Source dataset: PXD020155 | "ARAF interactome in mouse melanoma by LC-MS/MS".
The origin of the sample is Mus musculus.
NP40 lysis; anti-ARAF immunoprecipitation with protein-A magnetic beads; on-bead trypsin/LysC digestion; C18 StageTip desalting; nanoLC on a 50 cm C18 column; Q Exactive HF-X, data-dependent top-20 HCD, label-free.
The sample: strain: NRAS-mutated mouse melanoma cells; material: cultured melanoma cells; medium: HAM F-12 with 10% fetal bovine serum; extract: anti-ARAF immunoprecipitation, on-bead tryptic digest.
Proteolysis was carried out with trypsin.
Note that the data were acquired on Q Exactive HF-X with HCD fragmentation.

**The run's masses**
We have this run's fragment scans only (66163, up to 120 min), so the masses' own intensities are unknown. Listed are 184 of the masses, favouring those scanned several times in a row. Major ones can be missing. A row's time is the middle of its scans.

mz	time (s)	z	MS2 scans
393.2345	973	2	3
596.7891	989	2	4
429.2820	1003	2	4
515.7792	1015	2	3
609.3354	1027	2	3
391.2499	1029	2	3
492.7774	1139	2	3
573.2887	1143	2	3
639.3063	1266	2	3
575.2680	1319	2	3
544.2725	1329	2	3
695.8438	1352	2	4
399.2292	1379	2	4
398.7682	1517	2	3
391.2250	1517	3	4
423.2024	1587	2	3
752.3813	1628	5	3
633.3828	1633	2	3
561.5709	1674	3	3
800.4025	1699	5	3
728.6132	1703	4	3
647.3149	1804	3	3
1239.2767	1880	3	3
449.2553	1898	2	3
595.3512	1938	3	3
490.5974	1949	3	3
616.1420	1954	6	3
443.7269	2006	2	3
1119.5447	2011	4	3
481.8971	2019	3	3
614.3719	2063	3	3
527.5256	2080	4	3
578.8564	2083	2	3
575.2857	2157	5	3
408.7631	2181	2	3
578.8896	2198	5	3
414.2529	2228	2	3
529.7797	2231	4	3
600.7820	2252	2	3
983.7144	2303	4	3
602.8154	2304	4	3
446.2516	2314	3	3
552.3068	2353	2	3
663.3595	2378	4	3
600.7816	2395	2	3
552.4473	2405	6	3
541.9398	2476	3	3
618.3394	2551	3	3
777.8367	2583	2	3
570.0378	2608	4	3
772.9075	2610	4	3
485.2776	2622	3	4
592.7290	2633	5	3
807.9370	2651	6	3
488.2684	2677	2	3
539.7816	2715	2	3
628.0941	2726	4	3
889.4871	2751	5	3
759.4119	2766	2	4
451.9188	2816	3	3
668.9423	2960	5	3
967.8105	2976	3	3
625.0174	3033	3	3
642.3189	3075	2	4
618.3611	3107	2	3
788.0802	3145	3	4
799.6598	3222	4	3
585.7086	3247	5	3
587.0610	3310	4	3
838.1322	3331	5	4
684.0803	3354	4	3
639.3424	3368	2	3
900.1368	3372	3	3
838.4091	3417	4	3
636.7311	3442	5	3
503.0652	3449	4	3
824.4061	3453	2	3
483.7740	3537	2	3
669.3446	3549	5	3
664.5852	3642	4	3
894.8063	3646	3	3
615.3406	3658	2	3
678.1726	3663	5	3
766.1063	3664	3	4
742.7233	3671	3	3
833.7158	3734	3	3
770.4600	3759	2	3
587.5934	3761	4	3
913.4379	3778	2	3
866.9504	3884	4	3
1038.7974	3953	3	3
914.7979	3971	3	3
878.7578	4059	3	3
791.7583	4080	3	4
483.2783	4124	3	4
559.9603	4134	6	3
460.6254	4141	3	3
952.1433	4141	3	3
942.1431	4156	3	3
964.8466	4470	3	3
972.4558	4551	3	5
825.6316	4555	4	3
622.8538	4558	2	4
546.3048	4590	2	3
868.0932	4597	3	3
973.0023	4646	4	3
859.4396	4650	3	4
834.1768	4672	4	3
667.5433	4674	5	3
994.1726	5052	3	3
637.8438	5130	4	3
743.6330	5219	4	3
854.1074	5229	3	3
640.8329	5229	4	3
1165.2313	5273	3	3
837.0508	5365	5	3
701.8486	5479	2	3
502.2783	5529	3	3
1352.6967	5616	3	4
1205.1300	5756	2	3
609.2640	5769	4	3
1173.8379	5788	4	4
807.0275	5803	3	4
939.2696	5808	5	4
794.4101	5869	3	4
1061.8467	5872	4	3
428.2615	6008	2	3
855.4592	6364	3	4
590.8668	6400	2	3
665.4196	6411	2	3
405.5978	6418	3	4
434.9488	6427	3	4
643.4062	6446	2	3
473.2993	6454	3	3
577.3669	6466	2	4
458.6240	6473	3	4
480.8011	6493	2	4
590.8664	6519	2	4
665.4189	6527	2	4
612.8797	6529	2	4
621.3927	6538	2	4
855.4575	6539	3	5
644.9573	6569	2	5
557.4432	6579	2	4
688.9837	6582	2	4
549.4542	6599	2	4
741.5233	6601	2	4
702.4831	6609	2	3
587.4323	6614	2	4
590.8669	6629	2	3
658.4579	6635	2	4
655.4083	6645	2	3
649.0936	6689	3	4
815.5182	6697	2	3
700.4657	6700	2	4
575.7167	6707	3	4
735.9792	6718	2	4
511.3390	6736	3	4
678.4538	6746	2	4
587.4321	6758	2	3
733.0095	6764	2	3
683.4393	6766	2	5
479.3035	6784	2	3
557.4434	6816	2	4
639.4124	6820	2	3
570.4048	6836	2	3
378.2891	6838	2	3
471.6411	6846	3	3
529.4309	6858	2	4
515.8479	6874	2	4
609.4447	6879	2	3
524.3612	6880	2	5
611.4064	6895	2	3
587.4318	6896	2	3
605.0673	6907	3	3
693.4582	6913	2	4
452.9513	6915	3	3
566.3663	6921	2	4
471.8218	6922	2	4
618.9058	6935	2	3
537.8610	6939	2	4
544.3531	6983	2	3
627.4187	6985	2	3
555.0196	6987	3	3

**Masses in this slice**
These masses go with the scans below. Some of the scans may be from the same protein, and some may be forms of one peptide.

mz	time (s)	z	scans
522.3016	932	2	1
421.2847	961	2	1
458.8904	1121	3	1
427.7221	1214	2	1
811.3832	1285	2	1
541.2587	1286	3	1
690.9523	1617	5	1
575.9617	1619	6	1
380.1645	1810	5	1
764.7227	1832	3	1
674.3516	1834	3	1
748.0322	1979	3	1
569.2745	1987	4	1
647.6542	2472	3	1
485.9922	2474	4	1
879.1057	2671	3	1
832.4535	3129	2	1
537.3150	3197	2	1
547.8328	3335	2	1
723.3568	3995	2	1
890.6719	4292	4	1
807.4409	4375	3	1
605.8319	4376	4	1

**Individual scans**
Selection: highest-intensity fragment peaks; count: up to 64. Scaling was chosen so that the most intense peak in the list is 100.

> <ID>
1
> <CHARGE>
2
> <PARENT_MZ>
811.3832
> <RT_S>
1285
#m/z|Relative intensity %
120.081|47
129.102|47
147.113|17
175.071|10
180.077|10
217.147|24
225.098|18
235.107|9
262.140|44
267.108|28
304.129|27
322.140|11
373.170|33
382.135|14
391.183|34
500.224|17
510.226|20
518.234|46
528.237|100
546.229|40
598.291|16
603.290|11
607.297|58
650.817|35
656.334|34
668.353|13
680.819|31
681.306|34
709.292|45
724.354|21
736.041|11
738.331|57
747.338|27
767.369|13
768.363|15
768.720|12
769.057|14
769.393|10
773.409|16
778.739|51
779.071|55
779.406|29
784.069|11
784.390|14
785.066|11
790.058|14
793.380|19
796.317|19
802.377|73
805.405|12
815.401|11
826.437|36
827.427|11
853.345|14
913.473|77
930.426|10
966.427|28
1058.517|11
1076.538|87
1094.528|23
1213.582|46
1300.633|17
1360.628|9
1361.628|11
ID: SSFSHYSGLKHEDK
Estimated confidence: very strong
Lower-ranked matches: none in contention
From: SERPINE1 mRNA-binding protein 1 (Serbp1, Q9CY58)
Assignments: 528.237 is y4 | 1076.538 is y9 | 913.473 is y8 | 802.377 is prec-H2O^2+ | 607.297 is y10^2+ | 738.331 is b13^2+ | 120.081 is imm(F) | 129.102 is y1-H2O | 518.234 is a5 | 1213.582 is y10 | 709.292 is b6 | 262.140 is y2 | 546.229 is b5 | 826.437 is y7 | 650.817 is y11^2+ | 391.183 is y3 | 656.334 is y5 | 373.170 is y3-H2O | 680.819 is b12^2+ | 267.108 is internal HE | 966.427 is b9 | 304.129 is b3-H2O | 1094.528 is b10 | 724.354 is y12^2+ | 510.226 is y4-H2O | 796.317 is b7 | 225.098 is internal SH | 147.113 is y1 | 1300.633 is y11 | 598.291 is y10-H2O^2+ | 382.135 is internal HED | 853.345 is b8 | 322.140 is b3 | 1058.517 is y9-H2O | 1361.628 is b12 M+1 | 175.071 is b2 | 235.107 is internal SF | 1360.628 is b12

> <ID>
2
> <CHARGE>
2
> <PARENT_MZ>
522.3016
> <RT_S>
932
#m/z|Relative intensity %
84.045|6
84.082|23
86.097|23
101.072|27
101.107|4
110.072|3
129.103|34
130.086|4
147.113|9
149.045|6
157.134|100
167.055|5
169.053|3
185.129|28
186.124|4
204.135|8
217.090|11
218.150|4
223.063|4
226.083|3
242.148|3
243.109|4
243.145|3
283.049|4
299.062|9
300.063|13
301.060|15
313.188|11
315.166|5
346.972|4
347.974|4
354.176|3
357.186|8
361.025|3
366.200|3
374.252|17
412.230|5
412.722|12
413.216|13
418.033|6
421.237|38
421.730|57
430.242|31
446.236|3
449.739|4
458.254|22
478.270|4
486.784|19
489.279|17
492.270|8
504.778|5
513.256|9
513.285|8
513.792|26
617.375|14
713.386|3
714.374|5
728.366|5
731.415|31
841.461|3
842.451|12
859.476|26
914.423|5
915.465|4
ID: AIQNKDRAK
Estimated confidence: very strong
Lower-ranked matches: none in contention
From: SERPINE1 mRNA-binding protein 1 (Serbp1, Q9CY58)
Assignments: 157.134 is a2 | 421.730 is y7-NH3^2+ | 421.237 is y7-H2O^2+ | 129.103 is y1-H2O | 430.242 is y7^2+ | 731.415 is y6 | 185.129 is b2 | 101.072 is imm(Q) | 859.476 is y7 | 513.792 is prec-NH3^2+ | 84.082 is imm(K-NH3) | 86.097 is imm(L/I) | 486.784 is y8^2+ | 489.279 is y4 | 374.252 is y3 | 617.375 is y5 | 842.451 is y7-NH3 | 313.188 is b3 | 147.113 is y1 | 84.045 is imm(Q-NH3) | 243.109 is internal QN | 218.150 is y2 | 130.086 is y1-NH3 | 478.270 is y8-NH3^2+ | 101.107 is imm(K) | 243.145 is internal NK | 242.148 is internal IQ | 841.461 is y7-H2O

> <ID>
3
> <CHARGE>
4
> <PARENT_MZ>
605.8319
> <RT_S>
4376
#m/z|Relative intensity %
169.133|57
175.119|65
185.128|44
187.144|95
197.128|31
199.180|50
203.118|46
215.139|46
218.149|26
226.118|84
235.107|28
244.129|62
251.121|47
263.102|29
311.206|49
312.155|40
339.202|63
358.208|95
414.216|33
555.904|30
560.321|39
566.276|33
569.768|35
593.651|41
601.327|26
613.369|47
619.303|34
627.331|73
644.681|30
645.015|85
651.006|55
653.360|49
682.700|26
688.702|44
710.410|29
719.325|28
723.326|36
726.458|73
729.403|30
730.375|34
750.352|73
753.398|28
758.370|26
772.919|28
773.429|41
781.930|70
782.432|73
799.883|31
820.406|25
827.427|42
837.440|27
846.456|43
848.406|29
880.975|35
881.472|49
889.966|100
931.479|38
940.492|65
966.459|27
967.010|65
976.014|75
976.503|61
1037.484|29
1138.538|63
ID: AATIIATSEGSLWGLDRVTFRR
Estimated confidence: strong
Lower-ranked matches: none in contention
From: cAMP-dependent protein kinase type II-alpha regulatory subunit (Prkar2a, P12367)
Assignments: 889.966 is y15^2+ | 187.144 is internal TI-CO | 226.118 is b3-H2O | 976.014 is y17^2+ | 782.432 is y13^2+ M+1 | 627.331 is y16^3+ | 781.930 is y13^2+ | 940.492 is y16^2+ | 175.119 is y1 | 967.010 is y17-H2O^2+ | 339.202 is b4-H2O | 244.129 is b3 | 651.006 is y17^3+ | 653.360 is y10^2+ | 881.472 is y15-H2O^2+ M+1 | 215.139 is internal TI | 185.128 is internal IA | 688.702 is y18^3+ | 846.456 is y14^2+ | 773.429 is y13-NH3^2+ | 593.651 is y15^3+ | 560.321 is y9^2+ | 931.479 is y16-H2O^2+ | 880.975 is y15-H2O^2+ | 197.128 is internal TI-H2O | 729.403 is b8 | 772.919 is y13-H2O^2+ | 837.440 is y14-H2O^2+ | 601.327 is prec-H2O^4+

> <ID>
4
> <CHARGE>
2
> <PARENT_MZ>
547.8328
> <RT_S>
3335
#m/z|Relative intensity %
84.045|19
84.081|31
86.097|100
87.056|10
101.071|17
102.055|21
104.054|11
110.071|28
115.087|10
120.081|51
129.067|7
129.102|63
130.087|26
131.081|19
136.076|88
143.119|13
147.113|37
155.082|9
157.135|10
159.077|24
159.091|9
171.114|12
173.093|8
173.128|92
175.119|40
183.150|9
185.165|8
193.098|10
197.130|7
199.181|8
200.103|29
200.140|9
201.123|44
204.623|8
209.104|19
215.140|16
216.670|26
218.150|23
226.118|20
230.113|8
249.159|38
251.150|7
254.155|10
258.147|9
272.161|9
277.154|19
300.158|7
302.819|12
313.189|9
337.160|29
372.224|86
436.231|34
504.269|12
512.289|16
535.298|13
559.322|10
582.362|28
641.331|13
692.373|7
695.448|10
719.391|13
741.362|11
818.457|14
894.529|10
ID: SIAQLPIPQK
Estimated confidence: very strong
Lower-ranked matches: none in contention
From: Protein NPAT (Npat, Q8BMA5)
Assignments: 86.097 is imm(L/I) | 173.128 is a2 | 372.224 is y3 | 129.102 is y1-H2O | 201.123 is b2 | 147.113 is y1 | 84.081 is imm(K-NH3) | 582.362 is y5 | 130.087 is y1-NH3 | 84.045 is imm(Q-NH3) | 101.071 is imm(Q) | 695.448 is y6 | 313.189 is internal IAQ | 258.147 is y2-NH3 | 272.161 is b3
Probable second peptide in the scan: AHQVVEDGYEFFAK, 3+, precursor 547.26. Ions: 209.104 is b2 | 218.150 is y2 | 337.160 is b3 | 436.231 is b4 | 512.289 is y4 | 535.298 is b5 | 641.331 is y5

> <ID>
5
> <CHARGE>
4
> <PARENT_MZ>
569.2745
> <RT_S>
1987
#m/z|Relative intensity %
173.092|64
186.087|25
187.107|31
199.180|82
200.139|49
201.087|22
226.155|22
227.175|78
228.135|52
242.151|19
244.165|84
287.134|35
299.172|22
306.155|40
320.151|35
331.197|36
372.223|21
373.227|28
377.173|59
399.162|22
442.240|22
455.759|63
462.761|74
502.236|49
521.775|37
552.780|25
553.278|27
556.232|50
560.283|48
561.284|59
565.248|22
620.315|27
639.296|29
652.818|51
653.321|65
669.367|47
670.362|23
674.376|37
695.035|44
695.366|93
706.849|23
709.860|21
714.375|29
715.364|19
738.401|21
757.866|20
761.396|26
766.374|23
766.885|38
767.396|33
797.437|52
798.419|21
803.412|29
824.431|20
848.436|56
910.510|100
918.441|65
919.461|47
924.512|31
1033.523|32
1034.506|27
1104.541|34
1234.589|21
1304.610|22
ID: RGGSGSHNW[Dioxidation]GTVKDELTESPK
Estimated confidence: strong
Lower-ranked matches: none in contention
From: SERPINE1 mRNA-binding protein 1 (Serbp1, Q9CY58)
Assignments: 244.165 is y2 | 918.441 is y8 | 561.284 is y5 | 377.173 is b8^2+ | 556.232 is b11-H2O^2+ | 502.236 is b6 | 674.376 is y6 | 331.197 is y3 | 320.151 is b7^2+ | 803.412 is y7 | 639.296 is b7 | 565.248 is b11^2+ | 226.155 is y2-H2O

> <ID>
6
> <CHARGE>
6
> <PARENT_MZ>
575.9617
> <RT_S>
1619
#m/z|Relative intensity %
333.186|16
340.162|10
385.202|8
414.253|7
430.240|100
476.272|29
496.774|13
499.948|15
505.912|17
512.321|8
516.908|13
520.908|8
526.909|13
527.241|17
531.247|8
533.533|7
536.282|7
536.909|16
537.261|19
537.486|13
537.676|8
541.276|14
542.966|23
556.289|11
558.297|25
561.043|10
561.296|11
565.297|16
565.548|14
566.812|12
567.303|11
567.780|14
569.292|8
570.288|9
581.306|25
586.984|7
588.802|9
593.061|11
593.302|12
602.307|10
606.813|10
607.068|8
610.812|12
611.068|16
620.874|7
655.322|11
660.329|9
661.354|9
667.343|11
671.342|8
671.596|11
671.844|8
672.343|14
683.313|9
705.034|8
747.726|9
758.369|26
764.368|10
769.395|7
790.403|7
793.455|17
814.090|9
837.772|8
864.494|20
ID: RGPARPRPAPAIGEAEDKENQQAANGPNQPSAR
Estimated confidence: strong
Lower-ranked matches: none in contention
From: Y-box-binding protein 3 (Ybx3, Q9JKB3)
Assignments: 430.240 is y4 | 476.272 is b14^3+ | 581.306 is b17^3+ | 558.297 is y5 | 542.966 is b16^3+ | 333.186 is y3 | 499.948 is b15^3+ | 541.276 is y5-NH3 | 672.343 is y6 | 655.322 is y6-NH3 | 340.162 is internal PNQ | 814.090 is b23^3+ | 747.726 is b21^3+ | 385.202 is y7^2+ | 705.034 is b20^3+ | 837.772 is b24^3+ | 769.395 is y7 | 620.874 is b12^2+ | 414.253 is b12^3+ | 790.403 is b22^3+

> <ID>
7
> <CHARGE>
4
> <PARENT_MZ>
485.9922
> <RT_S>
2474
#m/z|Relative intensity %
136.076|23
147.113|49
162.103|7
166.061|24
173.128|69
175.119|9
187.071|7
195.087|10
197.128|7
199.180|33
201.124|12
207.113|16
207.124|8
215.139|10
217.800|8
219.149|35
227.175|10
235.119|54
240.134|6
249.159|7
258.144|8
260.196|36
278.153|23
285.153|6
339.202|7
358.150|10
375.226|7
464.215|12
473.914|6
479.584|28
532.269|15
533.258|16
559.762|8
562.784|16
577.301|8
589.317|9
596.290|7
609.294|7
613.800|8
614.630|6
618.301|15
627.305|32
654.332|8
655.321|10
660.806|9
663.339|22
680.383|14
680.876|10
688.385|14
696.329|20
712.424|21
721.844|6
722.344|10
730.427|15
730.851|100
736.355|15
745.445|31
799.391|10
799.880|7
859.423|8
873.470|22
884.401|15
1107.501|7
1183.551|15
ID: VFPHPNRMQAGEIGEMK
Estimated confidence: very strong
Lower-ranked matches: none in contention
From: Y-box-binding protein 3 (Ybx3, Q9JKB3)
Assignments: 730.851 is y13^2+ | 147.113 is y1 | 219.149 is a2 | 627.305 is internal PNRMQ | 278.153 is y2 | 533.258 is y14^3+ | 464.215 is y4 | 722.344 is y13-NH3^2+ | 577.301 is y5 | 721.844 is y13-H2O^2+ | 614.630 is y16^3+
Probable second peptide in the scan: VGQVDVDIK, 2+, precursor 486.77. Ions: 260.196 is y2 | 285.153 is b3 | 375.226 is y3 | 589.317 is y5 | 688.385 is y6 | 873.470 is y8

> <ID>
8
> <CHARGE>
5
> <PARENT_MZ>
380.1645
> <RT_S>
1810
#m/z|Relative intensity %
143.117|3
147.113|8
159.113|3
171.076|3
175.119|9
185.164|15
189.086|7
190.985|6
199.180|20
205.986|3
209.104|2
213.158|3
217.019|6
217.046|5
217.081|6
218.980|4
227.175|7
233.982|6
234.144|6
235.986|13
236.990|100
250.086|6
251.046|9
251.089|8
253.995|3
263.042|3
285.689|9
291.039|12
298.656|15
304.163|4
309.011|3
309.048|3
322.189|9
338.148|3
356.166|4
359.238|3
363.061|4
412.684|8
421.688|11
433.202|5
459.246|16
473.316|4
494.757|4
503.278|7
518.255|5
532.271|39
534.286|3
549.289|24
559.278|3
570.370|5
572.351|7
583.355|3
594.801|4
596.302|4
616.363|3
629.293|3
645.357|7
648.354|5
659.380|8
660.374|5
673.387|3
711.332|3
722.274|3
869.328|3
ID: SEEAHAEDSVMDHHFR
Estimated confidence: very strong
Lower-ranked matches: none in contention
From: SERPINE1 mRNA-binding protein 1 (Serbp1, Q9CY58)
Assignments: 459.246 is y3 | 298.656 is y4^2+ | 421.688 is y6^2+ | 322.189 is y2 | 175.119 is y1 | 412.684 is y6-H2O^2+ | 189.086 is a2 | 217.081 is b2 | 596.302 is y4 | 356.166 is y5^2+ | 711.332 is y5 | 869.328 is b8

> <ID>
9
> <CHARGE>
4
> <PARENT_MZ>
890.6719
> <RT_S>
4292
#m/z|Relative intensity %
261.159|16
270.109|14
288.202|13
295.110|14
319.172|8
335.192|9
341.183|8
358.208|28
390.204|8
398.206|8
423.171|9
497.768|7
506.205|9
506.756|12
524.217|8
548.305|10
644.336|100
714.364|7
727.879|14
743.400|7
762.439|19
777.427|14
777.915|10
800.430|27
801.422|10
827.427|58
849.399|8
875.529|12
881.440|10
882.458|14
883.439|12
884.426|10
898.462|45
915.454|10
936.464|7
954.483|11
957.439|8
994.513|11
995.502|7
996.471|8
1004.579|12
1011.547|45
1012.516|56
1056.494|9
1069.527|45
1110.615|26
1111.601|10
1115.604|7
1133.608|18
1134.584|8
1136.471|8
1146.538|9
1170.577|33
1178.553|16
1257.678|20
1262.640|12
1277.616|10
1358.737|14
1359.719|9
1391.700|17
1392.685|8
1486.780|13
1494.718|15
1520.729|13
ID: SVGDGETVEFDVVEGEKGAEAANVTGPDGVPVEGSR
Estimated confidence: strong
Lower-ranked matches: none in contention
From: Y-box-binding protein 3 (Ybx3, Q9JKB3)
Assignments: 644.336 is y6 | 1012.516 is y10 | 1069.527 is y11 | 1170.577 is y12 | 800.430 is y8 | 270.109 is internal GPD | 506.756 is y10^2+ | 915.454 is y9 | 1136.471 is b11 | 319.172 is y3 | 743.400 is y7
Probable second peptide in the scan: FM[Oxidation]QTFVLAPEGSVPNK, 2+, precursor 890.95. Ions: 295.110 is b2 | 358.208 is y3 | 423.171 is b3 | 524.217 is b4 | 827.427 is y8 | 883.439 is b7 | 898.462 is y9 | 1011.547 is y10 | 1110.615 is y11 | 1257.678 is y12 | 1358.737 is y13 | 1486.780 is y14

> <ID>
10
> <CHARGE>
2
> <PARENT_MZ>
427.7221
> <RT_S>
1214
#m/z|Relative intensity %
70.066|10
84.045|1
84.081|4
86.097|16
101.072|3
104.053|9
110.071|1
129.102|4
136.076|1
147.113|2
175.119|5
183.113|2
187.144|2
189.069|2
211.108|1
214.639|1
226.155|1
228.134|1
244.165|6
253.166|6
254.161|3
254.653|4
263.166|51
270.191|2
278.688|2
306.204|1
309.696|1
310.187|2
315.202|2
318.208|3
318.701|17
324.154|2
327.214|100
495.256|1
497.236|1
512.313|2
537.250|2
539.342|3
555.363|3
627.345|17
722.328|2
ID: not identified

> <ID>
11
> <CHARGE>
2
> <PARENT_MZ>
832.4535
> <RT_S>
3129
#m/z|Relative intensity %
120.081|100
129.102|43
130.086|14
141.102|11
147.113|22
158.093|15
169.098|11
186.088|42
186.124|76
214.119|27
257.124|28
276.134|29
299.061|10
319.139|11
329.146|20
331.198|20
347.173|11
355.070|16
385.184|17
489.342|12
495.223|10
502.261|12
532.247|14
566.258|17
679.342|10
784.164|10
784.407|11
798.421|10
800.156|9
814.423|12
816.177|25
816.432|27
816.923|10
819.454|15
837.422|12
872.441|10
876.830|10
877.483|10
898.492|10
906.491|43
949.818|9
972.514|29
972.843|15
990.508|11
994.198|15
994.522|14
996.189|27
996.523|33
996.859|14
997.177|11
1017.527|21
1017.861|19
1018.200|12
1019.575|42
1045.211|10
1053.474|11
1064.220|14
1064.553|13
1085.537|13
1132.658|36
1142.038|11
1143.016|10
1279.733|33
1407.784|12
ID: NAAQFLLSTNDKTIK
Estimated confidence: very strong
Lower-ranked matches: none in contention
From: Serine/threonine-protein phosphatase 2A 55 kDa regulatory subunit B alpha isoform (Ppp2r2a, Q6P1F6)
Assignments: 120.081 is imm(F) | 129.102 is y1-H2O | 906.491 is y8 | 186.088 is b2 | 1019.575 is y9 | 1132.658 is y10 | 1279.733 is y11 | 257.124 is b3 | 147.113 is y1 | 385.184 is b4 | 158.093 is a2 | 819.454 is y7 | 532.247 is b5 | 130.086 is y1-NH3 | 489.342 is y4 | 1407.784 is y12 | 347.173 is internal AQF

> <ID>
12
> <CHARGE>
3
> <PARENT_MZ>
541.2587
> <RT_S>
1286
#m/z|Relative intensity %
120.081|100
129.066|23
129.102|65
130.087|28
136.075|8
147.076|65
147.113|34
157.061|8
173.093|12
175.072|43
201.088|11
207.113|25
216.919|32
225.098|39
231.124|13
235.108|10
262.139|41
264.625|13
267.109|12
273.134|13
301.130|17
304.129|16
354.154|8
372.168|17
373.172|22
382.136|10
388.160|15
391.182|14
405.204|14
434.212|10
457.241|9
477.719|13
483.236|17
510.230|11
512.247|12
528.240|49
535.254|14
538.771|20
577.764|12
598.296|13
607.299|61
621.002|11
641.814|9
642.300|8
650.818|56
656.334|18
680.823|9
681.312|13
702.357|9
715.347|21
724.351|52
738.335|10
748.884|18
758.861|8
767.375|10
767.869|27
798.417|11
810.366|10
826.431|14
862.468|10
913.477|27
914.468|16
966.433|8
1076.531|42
The same neutral mass as scan 1, at another charge and at about the same time. The peaks in common include scan 1's y4, y5, y7, y8, y9, y10^2+, y11^2+ and y12^2+.
ID: SSFSHYSGLKHEDK
Estimated confidence: very strong
Lower-ranked matches: none in contention
From: SERPINE1 mRNA-binding protein 1 (Serbp1, Q9CY58)
Assignments: 120.081 is imm(F) | 129.102 is y1-H2O | 147.076 is a2 | 607.299 is y10^2+ | 650.818 is y11^2+ | 724.351 is y12^2+ | 528.240 is y4 | 175.072 is b2 | 1076.531 is y9 | 262.139 is y2 | 225.098 is internal SH | 147.113 is y1 | 130.087 is y1-NH3 | 913.477 is y8 | 767.869 is y13^2+ | 207.113 is internal SF-CO | 373.172 is y3-H2O | 715.347 is y12-H2O^2+ | 538.771 is y9^2+ | 656.334 is y5 | 301.130 is internal HY | 483.236 is y12^3+ | 372.168 is internal FSH | 304.129 is b3-H2O | 388.160 is internal SHY | 535.254 is prec-H2O^3+ | 826.431 is y7 | 391.182 is y3 | 264.625 is y4^2+ | 598.296 is y10-H2O^2+ | 273.134 is internal HY-CO | 512.247 is y13^3+ | 267.109 is internal HE | 510.230 is y4-H2O | 434.212 is y11^3+ | 738.335 is b13^2+ | 382.136 is internal HED | 235.108 is internal SF | 457.241 is y8^2+ | 641.814 is y11-H2O^2+ | 680.823 is b12^2+ | 966.433 is b9 | 354.154 is internal FSH-H2O | 136.075 is imm(Y) | 758.861 is y13-H2O^2+ | 642.300 is y11-NH3^2+ | 157.061 is b2-H2O

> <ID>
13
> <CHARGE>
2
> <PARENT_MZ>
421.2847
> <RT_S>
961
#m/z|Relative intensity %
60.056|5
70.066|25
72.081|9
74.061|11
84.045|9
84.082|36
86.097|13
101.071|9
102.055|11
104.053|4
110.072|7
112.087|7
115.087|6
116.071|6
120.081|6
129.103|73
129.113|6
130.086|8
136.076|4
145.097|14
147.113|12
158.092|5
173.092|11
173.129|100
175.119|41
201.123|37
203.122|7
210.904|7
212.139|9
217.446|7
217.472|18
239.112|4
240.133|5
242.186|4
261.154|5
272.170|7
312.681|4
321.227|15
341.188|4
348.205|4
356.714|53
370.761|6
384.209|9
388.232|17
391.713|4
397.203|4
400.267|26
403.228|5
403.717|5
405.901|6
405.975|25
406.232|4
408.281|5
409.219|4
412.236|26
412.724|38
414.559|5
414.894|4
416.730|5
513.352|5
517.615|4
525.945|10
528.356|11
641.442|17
ID: TVLKPRK
Estimated confidence: moderate
Lower-ranked matches: none in contention
From: Serine/threonine-protein phosphatase 2A 55 kDa regulatory subunit B alpha isoform (Ppp2r2a, Q6P1F6), if the peptide is right
Assignments: 173.129 is a2 | 129.103 is y1-H2O | 201.123 is b2 | 84.082 is imm(K-NH3) | 400.267 is y3 | 70.066 is imm(P) | 641.442 is y5 | 321.227 is y5^2+ | 86.097 is imm(L/I) | 147.113 is y1 | 74.061 is a1 | 528.356 is y4 | 72.081 is imm(V) | 130.086 is y1-NH3 | 112.087 is imm(R-NH3) | 370.761 is y6^2+ | 129.113 is imm(R)

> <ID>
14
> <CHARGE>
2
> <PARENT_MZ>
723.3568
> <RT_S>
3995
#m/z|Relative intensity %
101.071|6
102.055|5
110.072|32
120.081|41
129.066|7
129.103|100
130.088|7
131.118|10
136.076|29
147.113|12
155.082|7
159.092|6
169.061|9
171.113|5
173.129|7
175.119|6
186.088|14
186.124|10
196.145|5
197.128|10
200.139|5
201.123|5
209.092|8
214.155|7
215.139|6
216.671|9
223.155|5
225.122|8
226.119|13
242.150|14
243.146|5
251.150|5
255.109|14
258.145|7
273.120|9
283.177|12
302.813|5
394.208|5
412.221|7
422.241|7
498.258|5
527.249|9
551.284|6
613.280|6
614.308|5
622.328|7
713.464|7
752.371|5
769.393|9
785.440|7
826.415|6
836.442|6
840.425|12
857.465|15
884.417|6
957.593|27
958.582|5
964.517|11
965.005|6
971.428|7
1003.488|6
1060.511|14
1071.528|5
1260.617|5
ID: GQSLGYAFAEFQK
Estimated confidence: very strong
Lower-ranked matches: none in contention
From: RNA binding motif protein 28 (Rbm28, Q8R2W6)
Assignments: 129.103 is y1-H2O | 120.081 is imm(F) | 136.076 is imm(Y) | 1060.511 is y9 | 186.088 is b2 | 255.109 is b3-H2O | 147.113 is y1 | 840.425 is y7 | 273.120 is b3 | 169.061 is b2-NH3 | 769.393 is y6 | 258.145 is y2-NH3 | 422.241 is y3 | 130.088 is y1-NH3 | 1003.488 is y8 | 101.071 is imm(Q) | 551.284 is y4 | 102.055 is imm(E)

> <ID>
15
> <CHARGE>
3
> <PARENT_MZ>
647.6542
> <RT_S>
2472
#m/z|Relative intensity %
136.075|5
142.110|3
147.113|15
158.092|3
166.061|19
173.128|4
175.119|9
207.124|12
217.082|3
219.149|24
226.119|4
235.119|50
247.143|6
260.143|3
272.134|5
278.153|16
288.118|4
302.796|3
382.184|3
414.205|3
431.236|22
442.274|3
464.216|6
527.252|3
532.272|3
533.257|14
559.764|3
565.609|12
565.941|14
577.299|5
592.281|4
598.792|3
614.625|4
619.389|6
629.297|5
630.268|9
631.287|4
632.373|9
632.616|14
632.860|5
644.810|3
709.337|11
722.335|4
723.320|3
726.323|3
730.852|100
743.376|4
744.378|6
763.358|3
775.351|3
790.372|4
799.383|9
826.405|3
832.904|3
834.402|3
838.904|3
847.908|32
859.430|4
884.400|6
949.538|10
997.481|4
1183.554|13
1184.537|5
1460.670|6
The same neutral mass as scan 7, in a different charge state and at about the same time. Shared peaks include that scan's y1, y2, y4, y5, y13^2+, y14^3+ and y16^3+.
ID: VFPHPNRMQAGEIGEMK
Estimated confidence: very strong
Lower-ranked matches: none in contention
From: Y-box-binding protein 3 (Ybx3, Q9JKB3)
Assignments: 730.852 is y13^2+ | 235.119 is internal PH | 847.908 is y15^2+ | 219.149 is a2 | 278.153 is y2 | 147.113 is y1 | 533.257 is y14^3+ | 565.941 is y15^3+ M+1 | 565.609 is y15^3+ | 207.124 is internal PH-CO | 799.383 is y14^2+ | 464.216 is y4 | 247.143 is b2 | 577.299 is y5 | 722.335 is y13-NH3^2+ | 790.372 is y14-H2O^2+ | 614.625 is y16^3+ | 260.143 is y2-H2O | 834.402 is y8 | 838.904 is y15-H2O^2+ | 382.184 is y7^2+ | 763.358 is y7

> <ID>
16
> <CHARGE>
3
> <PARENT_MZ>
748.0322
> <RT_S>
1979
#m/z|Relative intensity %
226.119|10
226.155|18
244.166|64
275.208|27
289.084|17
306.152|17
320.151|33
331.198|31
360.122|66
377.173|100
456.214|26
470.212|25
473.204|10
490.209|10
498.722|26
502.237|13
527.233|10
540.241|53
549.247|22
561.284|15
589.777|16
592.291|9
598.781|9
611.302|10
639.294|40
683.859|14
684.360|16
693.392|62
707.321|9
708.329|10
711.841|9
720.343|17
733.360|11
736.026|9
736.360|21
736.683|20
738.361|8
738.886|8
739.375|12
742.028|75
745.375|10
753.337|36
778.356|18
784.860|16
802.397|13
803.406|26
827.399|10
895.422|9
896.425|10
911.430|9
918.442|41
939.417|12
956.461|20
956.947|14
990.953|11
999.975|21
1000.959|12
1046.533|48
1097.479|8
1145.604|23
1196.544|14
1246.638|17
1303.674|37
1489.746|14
Against scan 5, this peptide measures about 31.99 Da lighter. The peaks in common include that scan's b7, b7^2+, b8^2+, y2, y3, y5, y7 and y8. Shifted by that mass, divided by the ion's charge: scan 5's b11^2+ to 549.247.
ID: RGGSGSHNWGTVKDELTESPK
Estimated confidence: very strong
Lower-ranked matches: none in contention
From: SERPINE1 mRNA-binding protein 1 (Serbp1, Q9CY58)
Assignments: 377.173 is b8^2+ | 742.028 is prec-H2O^3+ | 244.166 is y2 | 540.241 is b11-H2O^2+ | 1046.533 is y9 | 918.442 is y8 | 639.294 is b7 | 1303.674 is y12 | 753.337 is b8 | 320.151 is b7^2+ | 331.198 is y3 | 498.722 is b10^2+ | 803.406 is y7 | 470.212 is b9^2+ | 1145.604 is y10 | 549.247 is b11^2+ | 999.975 is b19^2+ | 956.461 is b18^2+ | 226.155 is y2-H2O | 720.343 is b14^2+ | 1246.638 is y11 | 589.777 is b12-H2O^2+ | 784.860 is b15^2+ | 561.284 is y5 | 1489.746 is y13 | 1196.544 is b12 | 502.237 is b6 | 802.397 is y14^2+ | 939.417 is b9 | 990.953 is b19-H2O^2+ | 745.375 is y13^2+ | 490.209 is b10-NH3^2+ | 611.302 is a7 | 598.781 is b12^2+ | 1097.479 is b11

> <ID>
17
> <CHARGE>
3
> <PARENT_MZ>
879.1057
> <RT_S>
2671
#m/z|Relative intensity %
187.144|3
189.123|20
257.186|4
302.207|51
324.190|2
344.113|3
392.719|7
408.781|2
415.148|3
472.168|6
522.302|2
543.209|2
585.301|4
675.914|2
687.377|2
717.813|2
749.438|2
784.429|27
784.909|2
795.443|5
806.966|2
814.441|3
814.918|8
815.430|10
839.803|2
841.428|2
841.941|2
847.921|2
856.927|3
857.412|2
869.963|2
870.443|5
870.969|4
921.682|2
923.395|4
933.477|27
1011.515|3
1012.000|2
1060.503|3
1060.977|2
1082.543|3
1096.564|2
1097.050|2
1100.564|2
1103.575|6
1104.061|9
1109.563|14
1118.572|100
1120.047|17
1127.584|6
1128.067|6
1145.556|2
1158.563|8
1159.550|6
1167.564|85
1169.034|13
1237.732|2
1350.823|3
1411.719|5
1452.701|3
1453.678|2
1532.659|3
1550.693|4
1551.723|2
ID: no confident match

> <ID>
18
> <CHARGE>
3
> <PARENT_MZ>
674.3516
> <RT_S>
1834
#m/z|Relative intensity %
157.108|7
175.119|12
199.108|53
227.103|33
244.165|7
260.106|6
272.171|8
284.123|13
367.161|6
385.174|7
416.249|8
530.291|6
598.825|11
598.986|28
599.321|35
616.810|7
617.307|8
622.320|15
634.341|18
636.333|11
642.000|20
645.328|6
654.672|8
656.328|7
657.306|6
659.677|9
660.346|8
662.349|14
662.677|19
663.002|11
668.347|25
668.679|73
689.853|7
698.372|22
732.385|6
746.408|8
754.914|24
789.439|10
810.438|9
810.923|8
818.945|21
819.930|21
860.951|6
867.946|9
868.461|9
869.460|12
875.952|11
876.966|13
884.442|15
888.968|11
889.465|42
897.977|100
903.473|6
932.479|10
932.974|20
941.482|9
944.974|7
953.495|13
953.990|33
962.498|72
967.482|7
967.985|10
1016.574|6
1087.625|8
ID: PEGTQLQAHRNPTYRPR
Estimated confidence: very strong
Lower-ranked matches: none in contention
From: Y-box-binding protein 3 (Ybx3, Q9JKB3)
Assignments: 897.977 is y15^2+ | 668.679 is prec-NH3^3+ | 962.498 is y16^2+ | 199.108 is a2 | 889.465 is y15-NH3^2+ | 599.321 is y15^3+ M+1 | 953.990 is y16-NH3^2+ | 227.103 is b2 | 598.986 is y15^3+ | 668.347 is prec-H2O^3+ | 754.914 is y12^2+ | 698.372 is y11^2+ | 818.945 is y13^2+ | 642.000 is y16^3+ | 634.341 is y10^2+ | 953.495 is y16-H2O^2+ | 284.123 is b3 | 869.460 is y14^2+ | 175.119 is y1 | 888.968 is y15-H2O^2+ | 598.825 is y9^2+ | 789.439 is y6 | 810.438 is y13-NH3^2+ | 746.408 is y12-NH3^2+ | 617.307 is b11^2+ M+1 | 272.171 is y2 | 689.853 is y11-NH3^2+ | 157.108 is y1-H2O | 385.174 is b4 | 616.810 is b11^2+ | 656.328 is b12-H2O^2+ | 530.291 is y8^2+ | 903.473 is y7 | 860.951 is y14-NH3^2+ | 367.161 is b4-H2O

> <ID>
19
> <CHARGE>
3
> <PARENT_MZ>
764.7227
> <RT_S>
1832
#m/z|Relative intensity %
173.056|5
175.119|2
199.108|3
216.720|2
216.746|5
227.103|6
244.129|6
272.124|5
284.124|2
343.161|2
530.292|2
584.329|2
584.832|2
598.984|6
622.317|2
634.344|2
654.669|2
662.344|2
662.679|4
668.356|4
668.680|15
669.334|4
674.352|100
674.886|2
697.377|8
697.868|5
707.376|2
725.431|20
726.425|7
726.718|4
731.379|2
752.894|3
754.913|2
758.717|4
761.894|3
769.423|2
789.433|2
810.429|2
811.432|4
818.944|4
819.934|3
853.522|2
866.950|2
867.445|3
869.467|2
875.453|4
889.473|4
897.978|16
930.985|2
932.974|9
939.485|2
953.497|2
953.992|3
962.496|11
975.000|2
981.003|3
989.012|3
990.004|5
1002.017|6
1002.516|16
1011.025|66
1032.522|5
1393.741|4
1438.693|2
Against scan 18, this peptide measures about 271.11 Da heavier. Recurring here: that scan's y6, y8^2+, y10^2+, y12^2+, y13^2+, y14^2+, y15^2+ and y16^2+.
ID: DGVPEGTQLQAHRNPTYRPR
Estimated confidence: very strong
Lower-ranked matches: none in contention
From: Y-box-binding protein 3 (Ybx3, Q9JKB3)
Assignments: 674.352 is y17^3+ | 1011.025 is y17^2+ | 1002.516 is y17-NH3^2+ | 897.978 is y15^2+ | 962.496 is y16^2+ | 1002.017 is y17-H2O^2+ | 244.129 is a3 | 272.124 is b3 | 173.056 is b2 | 758.717 is prec-H2O^3+ | 818.944 is y13^2+ | 889.473 is y15-NH3^2+ | 953.992 is y16-NH3^2+ | 175.119 is y1 | 707.376 is y18^3+ | 634.344 is y10^2+ | 754.913 is y12^2+ | 284.124 is internal PEG | 789.433 is y6 | 810.429 is y13-NH3^2+ | 869.467 is y14^2+ | 530.292 is y8^2+ | 953.497 is y16-H2O^2+
Probable second peptide in the scan: VKDAQQVEPEGQEKPSPAVVR, 3+, precursor 764.40. Ions: 725.431 is y7 | 769.423 is b7 | 853.522 is y8 | 1393.741 is y13

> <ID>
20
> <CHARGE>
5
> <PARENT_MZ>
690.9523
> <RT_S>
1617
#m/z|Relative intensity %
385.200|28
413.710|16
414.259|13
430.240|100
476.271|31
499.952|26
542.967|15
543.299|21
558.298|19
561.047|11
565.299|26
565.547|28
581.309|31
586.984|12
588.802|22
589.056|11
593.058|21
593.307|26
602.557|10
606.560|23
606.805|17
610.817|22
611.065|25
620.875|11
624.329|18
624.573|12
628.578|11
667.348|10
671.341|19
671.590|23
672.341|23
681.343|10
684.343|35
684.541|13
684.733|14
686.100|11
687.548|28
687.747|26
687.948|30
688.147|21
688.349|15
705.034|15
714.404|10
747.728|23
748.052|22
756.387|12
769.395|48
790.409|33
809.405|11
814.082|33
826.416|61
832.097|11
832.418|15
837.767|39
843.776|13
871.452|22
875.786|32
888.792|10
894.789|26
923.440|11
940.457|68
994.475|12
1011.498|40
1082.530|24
Same neutral mass as scan 6, in a different charge state and at about the same time. The peaks in common include scan 6's b22^3+, b23^3+, b24^3+, y4, y5, y6, y7 and y7^2+.
ID: RGPARPRPAPAIGEAEDKENQQAANGPNQPSAR
Estimated confidence: strong
Lower-ranked matches: none in contention
From: Y-box-binding protein 3 (Ybx3, Q9JKB3)
Assignments: 430.240 is y4 | 940.457 is y9 | 826.416 is y8 | 769.395 is y7 | 1011.498 is y10 | 837.767 is b24^3+ | 814.082 is b23^3+ | 790.409 is b22^3+ | 875.786 is b25^3+ | 581.309 is b17^3+ | 476.271 is b14^3+ | 687.948 is prec-NH3^5+ M+2 | 687.548 is prec-NH3^5+ | 385.200 is y7^2+ | 894.789 is b26^3+ | 687.747 is prec-NH3^5+ M+1 | 499.952 is b15^3+ | 1082.530 is y11 | 672.341 is y6 | 747.728 is b21^3+ | 871.452 is b17^2+ | 543.299 is b16^3+ M+1 | 688.147 is prec-NH3^5+ M+3 | 558.298 is y5 | 413.710 is y8^2+ | 542.967 is b16^3+ | 705.034 is b20^3+ | 414.259 is b12^3+ | 994.475 is y10-NH3 | 923.440 is y9-NH3 | 620.875 is b12^2+

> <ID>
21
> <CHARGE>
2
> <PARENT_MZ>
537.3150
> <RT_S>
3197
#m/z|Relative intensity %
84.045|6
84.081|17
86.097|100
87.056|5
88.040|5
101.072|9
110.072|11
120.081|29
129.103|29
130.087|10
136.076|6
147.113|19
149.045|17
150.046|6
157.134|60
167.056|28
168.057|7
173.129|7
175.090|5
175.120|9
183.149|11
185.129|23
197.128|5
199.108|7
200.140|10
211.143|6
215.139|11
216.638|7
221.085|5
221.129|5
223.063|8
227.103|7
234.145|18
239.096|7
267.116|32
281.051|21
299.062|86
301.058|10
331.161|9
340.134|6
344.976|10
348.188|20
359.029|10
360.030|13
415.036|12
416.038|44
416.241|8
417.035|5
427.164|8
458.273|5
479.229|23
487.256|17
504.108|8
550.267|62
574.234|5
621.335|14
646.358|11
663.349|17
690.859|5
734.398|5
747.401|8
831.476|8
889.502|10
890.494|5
ID: AIASLQELTK
Estimated confidence: weak
Lower-ranked matches: none in contention
From: Protein NPAT (Npat, Q8BMA5), if the peptide is right
Assignments: 86.097 is imm(L/I) | 157.134 is a2 | 129.103 is y1-H2O | 185.129 is b2 | 147.113 is y1 | 84.081 is imm(K-NH3) | 889.502 is y8 | 130.087 is y1-NH3 | 101.072 is imm(Q) | 84.045 is imm(E-H2O)

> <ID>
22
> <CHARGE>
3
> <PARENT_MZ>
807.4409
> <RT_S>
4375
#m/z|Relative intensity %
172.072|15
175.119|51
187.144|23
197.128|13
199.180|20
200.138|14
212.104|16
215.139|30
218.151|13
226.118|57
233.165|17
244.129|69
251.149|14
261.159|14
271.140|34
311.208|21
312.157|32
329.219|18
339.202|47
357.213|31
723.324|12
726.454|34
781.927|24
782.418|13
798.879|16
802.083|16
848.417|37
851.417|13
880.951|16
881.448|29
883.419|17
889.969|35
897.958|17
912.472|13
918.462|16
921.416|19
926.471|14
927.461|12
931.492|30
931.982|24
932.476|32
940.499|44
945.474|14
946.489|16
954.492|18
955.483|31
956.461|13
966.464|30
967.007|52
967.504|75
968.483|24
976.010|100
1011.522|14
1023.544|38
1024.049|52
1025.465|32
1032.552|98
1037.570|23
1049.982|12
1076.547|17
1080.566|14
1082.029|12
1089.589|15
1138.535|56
Same neutral mass as scan 3, at another charge and at about the same time. The peaks in common include that scan's b3, y1, y13^2+, y15^2+, y16^2+ and y17^2+.
ID: AATIIATSEGSLWGLDRVTFRR
Estimated confidence: strong
Lower-ranked matches: none in contention
From: cAMP-dependent protein kinase type II-alpha regulatory subunit (Prkar2a, P12367)
Assignments: 976.010 is y17^2+ | 1032.552 is y18^2+ | 967.504 is y17-NH3^2+ | 244.129 is b3 | 226.118 is b3-H2O | 967.007 is y17-H2O^2+ | 1024.049 is y18-H2O^2+ M+1 | 175.119 is y1 | 339.202 is b4-H2O | 940.499 is y16^2+ | 1023.544 is y18-H2O^2+ | 889.969 is y15^2+ | 932.476 is y16-NH3^2+ M+1 | 357.213 is b4 | 931.492 is y16-H2O^2+ | 215.139 is internal TI | 881.448 is y15-NH3^2+ | 781.927 is y13^2+ | 931.982 is y16-NH3^2+ | 187.144 is internal TI-CO | 329.219 is a4 | 197.128 is internal TI-H2O

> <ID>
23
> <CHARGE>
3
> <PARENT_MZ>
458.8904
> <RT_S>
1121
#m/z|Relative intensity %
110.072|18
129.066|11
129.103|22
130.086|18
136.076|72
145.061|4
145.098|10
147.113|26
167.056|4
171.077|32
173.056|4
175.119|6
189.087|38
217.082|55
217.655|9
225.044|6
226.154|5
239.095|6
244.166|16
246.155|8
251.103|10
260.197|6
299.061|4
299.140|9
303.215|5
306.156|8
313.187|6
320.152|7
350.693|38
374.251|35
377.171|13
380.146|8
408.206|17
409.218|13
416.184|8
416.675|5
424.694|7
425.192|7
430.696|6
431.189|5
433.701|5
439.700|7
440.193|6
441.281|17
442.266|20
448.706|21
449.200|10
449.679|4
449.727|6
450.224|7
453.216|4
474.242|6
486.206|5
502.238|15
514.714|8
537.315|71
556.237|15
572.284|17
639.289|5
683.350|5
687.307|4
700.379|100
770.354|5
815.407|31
ID: RGGSGSHNW[Dioxidation]GTVK
Estimated confidence: weak
Lower-ranked matches: none in contention
From: SERPINE1 mRNA-binding protein 1 (Serbp1, Q9CY58), if the peptide is right
Assignments: 147.113 is y1 | 129.103 is y1-H2O | 110.072 is imm(H) | 130.086 is y1-NH3 | 556.237 is b11-H2O^2+ | 502.238 is b6 | 377.171 is b8^2+ | 514.714 is b10^2+ | 320.152 is b7^2+ | 474.242 is a6 | 486.206 is b9^2+ | 639.289 is b7 | 453.216 is prec-NH3^3+

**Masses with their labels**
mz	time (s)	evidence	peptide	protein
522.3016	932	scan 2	AIQNKDRAK	Serbp1
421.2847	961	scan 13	TVLKPRK (uncertain)	Ppp2r2a, if the peptide is right
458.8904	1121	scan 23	RGGSGSHNW[Dioxidation]GTVK (only a guess)	Serbp1, if the peptide is right
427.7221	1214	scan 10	not assigned	-
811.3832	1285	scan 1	SSFSHYSGLKHEDK	Serbp1
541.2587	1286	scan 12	SSFSHYSGLKHEDK	Serbp1
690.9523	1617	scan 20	RGPARPRPAPAIGEAEDKENQQAANGPNQPSAR	Ybx3
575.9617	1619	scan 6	RGPARPRPAPAIGEAEDKENQQAANGPNQPSAR	Ybx3
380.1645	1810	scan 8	SEEAHAEDSVMDHHFR	Serbp1
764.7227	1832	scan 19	DGVPEGTQLQAHRNPTYRPR	Ybx3
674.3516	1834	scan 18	PEGTQLQAHRNPTYRPR	Ybx3
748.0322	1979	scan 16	RGGSGSHNWGTVKDELTESPK	Serbp1
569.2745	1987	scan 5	RGGSGSHNW[Dioxidation]GTVKDELTESPK	Serbp1
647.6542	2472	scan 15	VFPHPNRMQAGEIGEMK	Ybx3
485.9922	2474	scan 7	VFPHPNRMQAGEIGEMK	Ybx3
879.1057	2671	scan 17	not assigned	-
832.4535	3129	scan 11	NAAQFLLSTNDKTIK	Ppp2r2a
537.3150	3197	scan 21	AIASLQELTK (uncertain)	Npat, if the peptide is right
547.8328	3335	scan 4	SIAQLPIPQK	Npat
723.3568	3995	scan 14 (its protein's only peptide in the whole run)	GQSLGYAFAEFQK	Rbm28 (rests on one peptide)
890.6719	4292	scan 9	SVGDGETVEFDVVEGEKGAEAANVTGPDGVPVEGSR	Ybx3
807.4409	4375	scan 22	AATIIATSEGSLWGLDRVTFRR	Prkar2a
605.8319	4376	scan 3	AATIIATSEGSLWGLDRVTFRR	Prkar2a

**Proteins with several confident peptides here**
- Scans 1, 2, 5, 8, 12 and 16: 4 peptides of SERPINE1 mRNA-binding protein 1 (Serbp1, Q9CY58). These scans cover residues 202-236, 294-302 and 329-344 of its 407 residues. Scan 23 may belong here too.
- Scans 6, 7, 9, 15, 18, 19 and 20: 5 peptides of Y-box-binding protein 3 (Ybx3, Q9JKB3). These scans cover residues 126-161, 244-280 and 283-315 of its 361 residues.